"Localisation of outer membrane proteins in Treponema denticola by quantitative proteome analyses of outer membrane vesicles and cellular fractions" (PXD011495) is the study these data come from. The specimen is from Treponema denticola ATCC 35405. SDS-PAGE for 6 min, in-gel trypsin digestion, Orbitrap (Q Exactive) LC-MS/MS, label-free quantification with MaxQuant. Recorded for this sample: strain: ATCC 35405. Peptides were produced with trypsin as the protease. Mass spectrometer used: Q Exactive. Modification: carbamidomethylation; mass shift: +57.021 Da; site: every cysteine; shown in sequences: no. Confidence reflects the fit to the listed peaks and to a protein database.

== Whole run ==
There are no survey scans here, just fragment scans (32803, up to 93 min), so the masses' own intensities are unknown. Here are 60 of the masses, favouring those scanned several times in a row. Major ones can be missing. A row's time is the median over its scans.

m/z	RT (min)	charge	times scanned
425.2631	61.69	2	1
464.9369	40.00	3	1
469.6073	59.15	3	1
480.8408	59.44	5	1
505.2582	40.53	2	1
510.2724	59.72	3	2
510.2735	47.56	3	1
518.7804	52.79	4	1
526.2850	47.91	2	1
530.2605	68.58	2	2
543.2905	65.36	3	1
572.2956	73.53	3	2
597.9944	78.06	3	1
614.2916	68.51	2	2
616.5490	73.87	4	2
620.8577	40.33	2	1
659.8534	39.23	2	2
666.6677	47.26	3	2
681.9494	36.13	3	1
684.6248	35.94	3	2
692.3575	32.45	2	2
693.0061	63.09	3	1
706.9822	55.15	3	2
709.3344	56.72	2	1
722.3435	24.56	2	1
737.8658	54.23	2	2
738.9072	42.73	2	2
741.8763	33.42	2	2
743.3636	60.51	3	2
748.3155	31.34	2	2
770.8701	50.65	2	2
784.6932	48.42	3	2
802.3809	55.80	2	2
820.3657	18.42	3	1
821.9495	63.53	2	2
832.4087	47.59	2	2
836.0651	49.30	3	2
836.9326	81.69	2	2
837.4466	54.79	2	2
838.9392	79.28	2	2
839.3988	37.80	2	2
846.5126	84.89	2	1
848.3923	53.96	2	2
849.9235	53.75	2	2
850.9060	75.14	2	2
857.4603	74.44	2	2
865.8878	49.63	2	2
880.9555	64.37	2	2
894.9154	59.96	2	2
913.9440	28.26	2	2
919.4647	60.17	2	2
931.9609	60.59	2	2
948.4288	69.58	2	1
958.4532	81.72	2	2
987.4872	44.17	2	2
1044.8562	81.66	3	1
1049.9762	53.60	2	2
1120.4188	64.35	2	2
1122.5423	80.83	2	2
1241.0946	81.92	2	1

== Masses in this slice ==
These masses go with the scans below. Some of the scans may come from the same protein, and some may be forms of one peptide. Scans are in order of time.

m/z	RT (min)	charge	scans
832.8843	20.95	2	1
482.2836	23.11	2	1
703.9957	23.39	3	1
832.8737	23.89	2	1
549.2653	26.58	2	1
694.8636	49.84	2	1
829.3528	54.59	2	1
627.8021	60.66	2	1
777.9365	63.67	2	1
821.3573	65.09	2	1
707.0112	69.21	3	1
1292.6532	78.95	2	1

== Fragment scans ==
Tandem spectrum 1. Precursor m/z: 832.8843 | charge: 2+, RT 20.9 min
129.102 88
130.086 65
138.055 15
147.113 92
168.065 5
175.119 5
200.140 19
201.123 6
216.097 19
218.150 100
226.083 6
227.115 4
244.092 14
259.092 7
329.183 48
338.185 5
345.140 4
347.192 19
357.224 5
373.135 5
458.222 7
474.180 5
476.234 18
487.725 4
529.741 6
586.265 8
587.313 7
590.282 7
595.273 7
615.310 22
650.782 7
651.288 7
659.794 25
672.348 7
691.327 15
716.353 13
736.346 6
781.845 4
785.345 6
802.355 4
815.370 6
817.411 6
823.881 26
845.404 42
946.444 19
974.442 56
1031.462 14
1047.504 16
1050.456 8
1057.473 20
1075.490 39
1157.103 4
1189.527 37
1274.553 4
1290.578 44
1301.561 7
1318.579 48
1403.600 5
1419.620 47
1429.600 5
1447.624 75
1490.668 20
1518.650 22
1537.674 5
Annotated peaks:
ion	m/z
y_1 +K	147.113
y_2 +A	218.150
y_3 +E	347.192
y_4 +E	476.234
y_5 +N	590.282
y_6 +T	691.327
y_9 +TEE	1050.456
b_2 +IS	201.123
b_3 +R	357.224
b_5 +EE	615.310
b_6 +T	716.353
b_7 +E	845.404
b_8 +E	974.442
b_8(2+)	487.725
b_9 +T	1075.490
b_10 +N	1189.527
b_10(2+)	595.273
b_11 +E	1318.579
b_11(2+)	659.794
b_12 +E	1447.624
b_13 +A	1518.650
y_1-H2O	129.102
y_1-NH3	130.086
y_2-H2O	200.140
y_3-H2O	329.183
y_4-H2O	458.222
y_7-H2O	802.355
b_9-H2O	1057.473
b_9-NH3(2+)	529.741
b_10-H2O(2+)	586.265
b_11-NH3	1301.561
b_11-H2O(2+)	650.782
b_11-NH3(2+)	651.288
b_12-H2O	1429.600
a_5	587.313
a_8	946.444
a_11	1290.578
a_12	1419.620
a_13	1490.668
p-H2O(2+)	823.881
internal TN	216.097
internal NE-H2O	226.083
internal NE	244.092
internal EE	259.092
internal ETN	345.140
internal NEE	373.135
internal EETN	474.180
Ranked matches:
- ISREETEETNEEAK - 99%
From: Lipoprotein (TDE_0065, Q73RM3)

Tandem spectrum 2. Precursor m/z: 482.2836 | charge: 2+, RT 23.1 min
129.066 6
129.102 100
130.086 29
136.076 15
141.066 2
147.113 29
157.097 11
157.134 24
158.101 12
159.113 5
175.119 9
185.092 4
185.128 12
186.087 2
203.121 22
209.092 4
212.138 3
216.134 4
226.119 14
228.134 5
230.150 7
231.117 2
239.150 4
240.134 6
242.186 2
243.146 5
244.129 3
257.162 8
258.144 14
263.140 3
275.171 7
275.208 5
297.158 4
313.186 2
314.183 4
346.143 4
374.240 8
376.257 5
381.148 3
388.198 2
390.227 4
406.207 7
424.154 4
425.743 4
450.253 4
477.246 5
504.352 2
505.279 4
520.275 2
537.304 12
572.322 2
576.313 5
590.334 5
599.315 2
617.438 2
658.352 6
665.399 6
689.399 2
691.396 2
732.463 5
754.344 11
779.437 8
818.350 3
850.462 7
Annotated peaks:
ion	m/z
y_1 +K	147.113
y_2 +Q	275.171
y_3 +V	374.240
y_4 +Y	537.304
y_5 +K	665.399
y_6 +N	779.437
y_6(2+)	390.227
y_7(2+) +A	425.743
b_2 +LA	185.128
b_5 +NKY	590.334
b_6 +V	689.399
y_1-H2O	129.102
y_1-NH3	130.086
y_2-H2O	257.162
y_2-NH3	258.144
y_4-NH3	520.275
b_5-H2O	572.322
a_2	157.134
internal ANK	314.183
internal NKY	406.207
internal ANKY	477.246
internal NKYV	505.279
Y immonium	136.076
Ranked matches:
- LANKYVQK - 99%
From: Tetracenomycin polyketide synthesis O-methyltransferase TcmP, putative (TDE_0301, Q73QZ2)

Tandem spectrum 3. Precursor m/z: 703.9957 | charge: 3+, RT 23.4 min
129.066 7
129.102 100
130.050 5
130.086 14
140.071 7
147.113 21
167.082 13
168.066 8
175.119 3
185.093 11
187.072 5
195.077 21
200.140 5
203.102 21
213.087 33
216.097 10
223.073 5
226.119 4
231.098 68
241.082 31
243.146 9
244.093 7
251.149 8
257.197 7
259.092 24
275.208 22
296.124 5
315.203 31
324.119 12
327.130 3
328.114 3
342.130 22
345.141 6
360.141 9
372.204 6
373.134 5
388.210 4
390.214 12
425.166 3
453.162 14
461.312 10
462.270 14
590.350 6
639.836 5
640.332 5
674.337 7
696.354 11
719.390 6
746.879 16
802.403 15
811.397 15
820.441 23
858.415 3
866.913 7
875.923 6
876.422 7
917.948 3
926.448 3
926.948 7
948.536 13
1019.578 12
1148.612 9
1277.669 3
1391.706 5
Annotated peaks:
ion	m/z
y_1 +K	147.113
y_2 +K	275.208
y_4 +SV	461.312
y_5 +E	590.350
y_6 +E	719.390
y_7 +T	820.441
y_8 +K	948.536
y_9 +A	1019.578
y_10 +E	1148.612
y_11 +E	1277.669
y_12 +N	1391.706
y_12(2+)	696.354
y_13(2+) +T	746.879
y_14(2+) +E	811.397
y_15(2+) +E	875.923
y_16(2+) +T	926.448
b_2 +EE	259.092
b_3 +T	360.141
y_1-H2O	129.102
y_1-NH3	130.086
y_2-H2O	257.197
y_14-H2O(2+)	802.403
y_15-H2O(2+)	866.913
b_2-H2O	241.082
b_3-H2O	342.130
a_2	231.098
internal AK	200.140
internal TN	216.097
internal NE	244.093
internal SVK	315.203
internal ETN-H2O	327.130
internal ETN	345.141
internal NEE	373.134
y_15(2+) M+1	876.422
Ranked matches:
- EETEETNEEAKTEESVKK - 99%
From: Lipoprotein (TDE_0065, Q73RM3)

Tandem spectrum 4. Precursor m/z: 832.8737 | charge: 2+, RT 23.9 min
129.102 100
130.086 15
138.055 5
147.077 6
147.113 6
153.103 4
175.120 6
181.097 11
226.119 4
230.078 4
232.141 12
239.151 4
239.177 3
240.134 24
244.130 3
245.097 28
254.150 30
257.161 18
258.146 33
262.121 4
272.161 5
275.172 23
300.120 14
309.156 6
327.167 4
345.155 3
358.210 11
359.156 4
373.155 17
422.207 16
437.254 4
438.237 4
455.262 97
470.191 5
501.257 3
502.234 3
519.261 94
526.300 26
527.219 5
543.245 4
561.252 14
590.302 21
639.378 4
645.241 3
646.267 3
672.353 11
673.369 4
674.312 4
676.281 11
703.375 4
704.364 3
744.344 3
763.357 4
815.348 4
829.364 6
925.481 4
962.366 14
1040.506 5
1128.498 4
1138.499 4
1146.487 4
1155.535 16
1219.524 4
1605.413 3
Annotated peaks: nothing assigned
Ranked matches: unidentified

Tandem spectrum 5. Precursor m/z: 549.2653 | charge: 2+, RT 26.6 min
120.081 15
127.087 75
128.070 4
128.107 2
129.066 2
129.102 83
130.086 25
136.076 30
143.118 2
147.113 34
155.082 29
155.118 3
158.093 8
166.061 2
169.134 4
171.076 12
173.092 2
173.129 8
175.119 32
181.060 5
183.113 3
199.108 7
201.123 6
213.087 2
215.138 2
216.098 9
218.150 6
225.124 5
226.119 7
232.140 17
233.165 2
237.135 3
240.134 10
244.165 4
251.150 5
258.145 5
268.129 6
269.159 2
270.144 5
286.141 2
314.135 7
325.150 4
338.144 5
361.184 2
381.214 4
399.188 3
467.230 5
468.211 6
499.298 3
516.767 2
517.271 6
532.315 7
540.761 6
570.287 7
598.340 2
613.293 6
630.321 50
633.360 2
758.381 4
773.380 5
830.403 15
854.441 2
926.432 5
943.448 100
Annotated peaks: nothing assigned
Ranked matches: unassigned

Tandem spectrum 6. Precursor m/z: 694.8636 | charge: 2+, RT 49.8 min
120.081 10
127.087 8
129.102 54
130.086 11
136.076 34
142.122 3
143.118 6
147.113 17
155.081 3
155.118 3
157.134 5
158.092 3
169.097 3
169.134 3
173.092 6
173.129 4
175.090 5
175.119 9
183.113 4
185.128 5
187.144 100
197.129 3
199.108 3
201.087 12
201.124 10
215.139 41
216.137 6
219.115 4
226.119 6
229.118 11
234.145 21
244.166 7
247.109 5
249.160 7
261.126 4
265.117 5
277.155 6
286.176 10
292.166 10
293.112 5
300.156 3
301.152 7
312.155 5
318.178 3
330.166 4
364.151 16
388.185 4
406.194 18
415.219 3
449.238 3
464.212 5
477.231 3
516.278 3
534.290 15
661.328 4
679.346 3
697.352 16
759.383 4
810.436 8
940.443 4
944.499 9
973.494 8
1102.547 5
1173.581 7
Annotated peaks:
ion	m/z
y_1 +K	147.113
y_2 +S	234.145
y_4 +GD	406.194
y_5 +K	534.290
y_6 +Y	697.352
y_7 +L	810.436
y_8 +Y	973.494
y_9 +E	1102.547
y_10 +A	1173.581
b_2 +TL	215.139
b_3 +A	286.176
b_4 +E	415.219
y_1-H2O	129.102
y_1-NH3	130.086
y_2-H2O	216.137
y_4-H2O	388.185
y_5-H2O	516.278
y_6-H2O	679.346
b_2-H2O	197.129
a_2	187.144
internal LA-CO	157.134
internal AE-CO	173.092
internal LA	185.128
internal AE	201.087
internal YL-CO	249.160
internal EY-CO	265.117
internal YL	277.155
internal YK	292.166
internal EY	293.112
internal KGD	301.152
internal AEY	364.151
internal YKGD	464.212
internal LAEY	477.231
Y immonium	136.076
Ranked matches:
- TLAEYLYKGDSK as its M+1 isotope - 99%
From: DUF5723 domain-containing protein (TDE_1884, Q73LH9)

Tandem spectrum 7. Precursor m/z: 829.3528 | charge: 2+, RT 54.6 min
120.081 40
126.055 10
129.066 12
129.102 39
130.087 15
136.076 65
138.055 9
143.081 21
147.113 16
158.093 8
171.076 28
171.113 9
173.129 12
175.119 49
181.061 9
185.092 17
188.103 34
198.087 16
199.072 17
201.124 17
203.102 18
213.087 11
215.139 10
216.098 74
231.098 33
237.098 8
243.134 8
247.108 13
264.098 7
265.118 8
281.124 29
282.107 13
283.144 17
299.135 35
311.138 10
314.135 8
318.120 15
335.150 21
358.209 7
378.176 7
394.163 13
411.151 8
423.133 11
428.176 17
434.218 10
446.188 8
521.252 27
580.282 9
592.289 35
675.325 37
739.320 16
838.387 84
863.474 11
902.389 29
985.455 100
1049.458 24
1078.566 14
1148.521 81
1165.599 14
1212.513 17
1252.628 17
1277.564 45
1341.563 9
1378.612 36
Annotated peaks:
ion	m/z
y_1 +R	175.119
y_2 +C	335.150
y_3 +V	434.218
y_4 +S	521.252
y_5 +A	592.289
y_6 +M[Oxidation]	739.320
y_7 +Y	902.389
y_8 +F	1049.458
y_9 +Y	1212.513
y_10 +E	1341.563
b_2 +NT	216.098
b_4 +TE	446.188
y_1-NH3	158.093
y_2-NH3	318.120
y_6-CH4SO	675.325
y_7-CH4SO	838.387
y_8-CH4SO	985.455
y_9-CH4SO	1148.521
y_10-CH4SO	1277.564
y_11-CH4SO	1378.612
b_2-H2O	198.087
b_2-NH3	199.072
b_3-H2O	299.135
b_4-H2O	428.176
a_2	188.103
internal TEY	394.163
F immonium	120.081
Y immonium	136.076
Ranked matches:
- NTTEYFYM[Oxidation]ASVCR - 99%
From: Tetracenomycin polyketide synthesis O-methyltransferase TcmP, putative (TDE_0301, Q73QZ2)

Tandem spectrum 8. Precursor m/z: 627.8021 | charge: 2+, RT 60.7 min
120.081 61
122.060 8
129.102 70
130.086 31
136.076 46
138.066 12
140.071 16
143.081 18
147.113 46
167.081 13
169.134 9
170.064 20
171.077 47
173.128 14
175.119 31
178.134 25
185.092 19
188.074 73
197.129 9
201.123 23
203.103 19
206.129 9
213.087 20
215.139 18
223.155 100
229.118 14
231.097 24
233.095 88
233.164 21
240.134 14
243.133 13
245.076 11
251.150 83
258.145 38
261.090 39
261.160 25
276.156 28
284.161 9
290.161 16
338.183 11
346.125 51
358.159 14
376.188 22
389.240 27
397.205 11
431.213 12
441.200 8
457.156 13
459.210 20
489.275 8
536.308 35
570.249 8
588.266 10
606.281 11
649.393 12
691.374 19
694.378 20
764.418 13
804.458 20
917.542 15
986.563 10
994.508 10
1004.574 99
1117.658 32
Annotated peaks:
ion	m/z
y_1 +K	147.113
y_2 +E	276.156
y_3 +I	389.240
y_4 +F	536.308
y_5 +I	649.393
y_6 +D	764.418
y_8 +TE	994.508
b_2 +ME	261.090
y_1-H2O	129.102
y_1-NH3	130.086
y_2-H2O	258.145
a_2	233.095
internal TED	346.125
internal EDI	358.159
internal DIF	376.188
internal TEDI	459.210
F immonium	120.081
Ranked matches:
- METEDIFIEK - 99%
From: Lipoprotein (TDE_0065, Q73RM3)
Likely co-fragmented peptide: HLSLLTTLSNR (2+), giving y_1 175.119, b_2 251.150, b_3 338.183, y_4 489.275, y_6 691.374, y_7 804.458, y_8 917.542, y_9 1004.574, y_10 1117.658

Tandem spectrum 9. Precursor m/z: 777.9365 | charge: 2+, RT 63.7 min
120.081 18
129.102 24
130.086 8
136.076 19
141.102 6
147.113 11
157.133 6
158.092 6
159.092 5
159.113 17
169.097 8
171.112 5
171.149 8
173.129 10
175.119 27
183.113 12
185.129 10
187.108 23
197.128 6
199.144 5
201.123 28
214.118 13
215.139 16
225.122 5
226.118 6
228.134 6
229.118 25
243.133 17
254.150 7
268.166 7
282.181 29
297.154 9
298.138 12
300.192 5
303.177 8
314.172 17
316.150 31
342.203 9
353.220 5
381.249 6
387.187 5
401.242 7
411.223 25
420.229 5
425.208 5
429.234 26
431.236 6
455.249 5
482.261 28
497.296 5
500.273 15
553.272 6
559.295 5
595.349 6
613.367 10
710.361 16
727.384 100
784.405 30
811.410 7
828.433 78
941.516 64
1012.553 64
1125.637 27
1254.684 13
Annotated peaks:
ion	m/z
y_1 +R	175.119
y_2 +Q	303.177
y_3 +Q	431.236
y_4 +Q	559.295
y_6 +PA	727.384
y_7 +T	828.433
y_8 +I	941.516
y_9 +A	1012.553
y_10 +L	1125.637
y_11 +E	1254.684
b_2 +IS	201.123
b_3 +V	300.192
b_4 +E	429.234
y_1-NH3	158.092
y_6-NH3	710.361
y_7-NH3	811.410
b_2-H2O	183.113
b_3-H2O	282.181
b_4-H2O	411.223
b_6-H2O	595.349
a_2	173.129
a_4	401.242
internal PA-CO	141.102
internal LA-CO	157.133
internal SV-CO	159.113
internal PA	169.097
internal LA	185.129
internal SV	187.108
internal IT-H2O	197.128
internal IT	215.139
internal EL-H2O	225.122
internal VE	229.118
internal EL	243.133
internal PAQ	297.154
internal SVE-H2O	298.138
internal ELA	314.172
internal SVE	316.150
internal VEL	342.203
internal PAQQQ	553.272
Ranked matches:
- ISVELAITPAQQQR as its M+1 isotope - 99%
From: Lipoprotein (TDE_0065, Q73RM3)

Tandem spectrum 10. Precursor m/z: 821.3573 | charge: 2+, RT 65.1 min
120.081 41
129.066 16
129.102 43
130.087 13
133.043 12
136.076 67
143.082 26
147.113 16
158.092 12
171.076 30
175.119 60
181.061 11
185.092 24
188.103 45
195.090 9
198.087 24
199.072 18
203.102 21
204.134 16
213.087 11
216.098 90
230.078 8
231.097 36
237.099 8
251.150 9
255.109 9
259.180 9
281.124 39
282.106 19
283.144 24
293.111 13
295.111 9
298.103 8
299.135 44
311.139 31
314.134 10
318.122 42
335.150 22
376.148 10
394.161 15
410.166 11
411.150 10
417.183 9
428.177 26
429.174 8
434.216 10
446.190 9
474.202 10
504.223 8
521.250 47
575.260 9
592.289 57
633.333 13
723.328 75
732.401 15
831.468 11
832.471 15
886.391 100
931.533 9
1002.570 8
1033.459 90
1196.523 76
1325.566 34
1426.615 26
Against scan 7, the neutral mass is about 15.99 Da lighter. Shared peaks include that scan's b_2, b_4, y_1, y_2, y_3, y_4 and y_5. Shifted by that mass: that scan's y_6 to 723.328, y_7 to 886.391, y_8 to 1033.459, y_9 to 1196.523, y_10 to 1325.566.
Annotated peaks:
ion	m/z
y_1 +R	175.119
y_2 +C	335.150
y_3 +V	434.216
y_4 +S	521.250
y_5 +A	592.289
y_6 +M	723.328
y_7 +Y	886.391
y_8 +F	1033.459
y_9 +Y	1196.523
y_10 +E	1325.566
y_11 +T	1426.615
b_2 +NT	216.098
b_4 +TE	446.190
y_1-NH3	158.092
y_2-NH3	318.122
y_4-NH3	504.223
y_5-NH3	575.260
b_2-H2O	198.087
b_2-NH3	199.072
b_3-H2O	299.135
b_4-H2O	428.177
a_2	188.103
internal TT-H2O	185.092
internal TT	203.102
internal TE-H2O	213.087
internal TE	231.097
internal YF-CO	283.144
internal EY	293.111
internal YM	295.111
internal YF	311.139
internal TEY-H2O	376.148
internal TEY	394.161
internal YFY	474.202
F immonium	120.081
C(cam) immonium	133.043
Y immonium	136.076
Ranked matches:
- NTTEYFYMASVCR - 99%
From: Tetracenomycin polyketide synthesis O-methyltransferase TcmP, putative (TDE_0301, Q73QZ2)

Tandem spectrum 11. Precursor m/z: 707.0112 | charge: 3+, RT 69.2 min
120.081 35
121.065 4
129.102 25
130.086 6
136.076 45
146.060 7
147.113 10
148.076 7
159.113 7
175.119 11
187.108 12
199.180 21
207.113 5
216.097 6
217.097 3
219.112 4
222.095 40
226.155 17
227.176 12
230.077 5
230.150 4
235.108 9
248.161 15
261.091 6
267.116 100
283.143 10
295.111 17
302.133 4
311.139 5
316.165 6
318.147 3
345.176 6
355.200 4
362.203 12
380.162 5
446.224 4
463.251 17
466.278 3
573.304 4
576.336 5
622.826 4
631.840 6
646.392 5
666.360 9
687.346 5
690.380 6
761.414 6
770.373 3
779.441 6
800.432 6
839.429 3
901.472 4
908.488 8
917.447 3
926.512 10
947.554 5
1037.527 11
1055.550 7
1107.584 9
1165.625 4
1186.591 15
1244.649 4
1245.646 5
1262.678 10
Annotated peaks:
ion	m/z
y_1 +K	147.113
y_2 +T	248.161
y_3 +N	362.203
y_4 +T	463.251
y_5 +I	576.336
y_6 +N	690.380
y_7 +A	761.414
y_8 +F	908.488
y_9 +E	1037.527
y_10 +K	1165.625
y_11 +P	1262.678
y_11(2+)	631.840
y_15(2+)	839.429
b_2 +MY	295.111
y_1-H2O	129.102
y_1-NH3	130.086
y_2-H2O	230.150
y_3-NH3	345.176
y_4-NH3	446.224
y_11-NH3	1245.646
a_2	267.116
internal SV-CO	159.113
internal SV	187.108
internal FS-CO	207.113
internal TN	216.097
internal FS-H2O	217.097
internal FA	219.112
internal PK	226.155
internal DN	230.077
internal FS	235.108
internal YF-CO	283.143
internal SVD	302.133
internal YF	311.139
internal PKE	355.200
internal PKEFA	573.304
internal PKEFAN	687.346
F immonium	120.081
Y immonium	136.076
Ranked matches:
- MYFSVDNPKEFANITNTK - 99%
From: Tetracenomycin polyketide synthesis O-methyltransferase TcmP, putative (TDE_0301, Q73QZ2)

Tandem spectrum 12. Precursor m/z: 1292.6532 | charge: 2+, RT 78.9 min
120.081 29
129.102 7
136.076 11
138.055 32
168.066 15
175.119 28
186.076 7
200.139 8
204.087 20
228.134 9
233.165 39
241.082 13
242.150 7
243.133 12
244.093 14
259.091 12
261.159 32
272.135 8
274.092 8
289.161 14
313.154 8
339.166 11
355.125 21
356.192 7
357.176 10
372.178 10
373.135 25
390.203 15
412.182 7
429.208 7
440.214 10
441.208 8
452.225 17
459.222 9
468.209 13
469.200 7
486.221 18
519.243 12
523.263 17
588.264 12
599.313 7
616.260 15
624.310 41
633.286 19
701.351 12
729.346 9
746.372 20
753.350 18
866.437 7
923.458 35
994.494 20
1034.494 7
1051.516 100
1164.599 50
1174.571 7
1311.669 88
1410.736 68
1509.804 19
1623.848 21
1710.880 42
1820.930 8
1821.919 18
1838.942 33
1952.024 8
Annotated peaks:
ion	m/z
y_1 +R	175.119
y_2 +N	289.161
y_3 +Y	452.225
y_4 +A	523.263
y_5 +T	624.310
y_6 +E	753.350
y_7 +L	866.437
y_8 +G	923.458
y_9 +A	994.494
y_10 +G	1051.516
y_11 +L	1164.599
y_12 +F	1311.669
y_13 +V	1410.736
y_14 +V	1509.804
y_15 +N	1623.848
y_16 +S	1710.880
y_17 +Q	1838.942
y_18 +I	1952.024
b_2 +FL	261.159
b_3 +E	390.203
b_4 +E	519.243
b_5 +N	633.286
b_6 +I	746.372
b_10	1174.571
y_2-NH3	272.135
y_10-NH3	1034.494
y_17-H2O	1820.930
y_17-NH3	1821.919
b_5-NH3	616.260
b_6-NH3	729.346
a_2	233.165
internal NI-CO	200.139
internal NI	228.134
internal EE-H2O	241.082
internal IQ	242.150
internal LE	243.133
internal EN	244.093
internal EE	259.091
internal ENI-H2O	339.166
internal EEN-H2O	355.125
internal NIQ	356.192
internal ENI	357.176
internal LEE	372.178
internal EEN	373.135
internal QSNV	429.208
internal LEEN	486.221
F immonium	120.081
Y immonium	136.076
Ranked matches:
- FLEENIQSNVVFLGAGLETAYNR - 99%
From: Tetracenomycin polyketide synthesis O-methyltransferase TcmP, putative (TDE_0301, Q73QZ2)

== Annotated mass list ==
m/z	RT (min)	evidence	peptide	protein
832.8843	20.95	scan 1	ISREETEETNEEAK	Lipoprotein (Q73RM3)
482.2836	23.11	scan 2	LANKYVQK	Tetracenomycin polyketide synthesis O-methyltransferase TcmP, putative (Q73QZ2)
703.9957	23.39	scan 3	EETEETNEEAKTEESVKK	Lipoprotein (Q73RM3)
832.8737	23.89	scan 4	unassigned	-
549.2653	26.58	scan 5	unassigned	-
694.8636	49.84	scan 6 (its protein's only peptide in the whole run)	TLAEYLYKGDSK as its M+1 isotope	DUF5723 domain-containing protein (Q73LH9) (rests on one peptide)
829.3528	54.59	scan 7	NTTEYFYM[Oxidation]ASVCR	Tetracenomycin polyketide synthesis O-methyltransferase TcmP, putative (Q73QZ2)
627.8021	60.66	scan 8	METEDIFIEK	Lipoprotein (Q73RM3)
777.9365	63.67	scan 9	ISVELAITPAQQQR as its M+1 isotope	Lipoprotein (Q73RM3)
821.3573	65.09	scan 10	NTTEYFYMASVCR	Tetracenomycin polyketide synthesis O-methyltransferase TcmP, putative (Q73QZ2)
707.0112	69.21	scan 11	MYFSVDNPKEFANITNTK	Tetracenomycin polyketide synthesis O-methyltransferase TcmP, putative (Q73QZ2)
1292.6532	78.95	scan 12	FLEENIQSNVVFLGAGLETAYNR	Tetracenomycin polyketide synthesis O-methyltransferase TcmP, putative (Q73QZ2)

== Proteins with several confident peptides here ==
- Scans 1, 3, 8 and 9: 4 peptides of Lipoprotein (TDE_0065, Q73RM3). These scans cover residues 25-55 and 60-73 of its 174 residues.
- Scans 2, 7, 10, 11 and 12: 4 peptides of Tetracenomycin polyketide synthesis O-methyltransferase TcmP, putative (TDE_0301, Q73QZ2). These scans cover residues 52-64, 75-97, 193-200 and 208-225 of its 267 residues.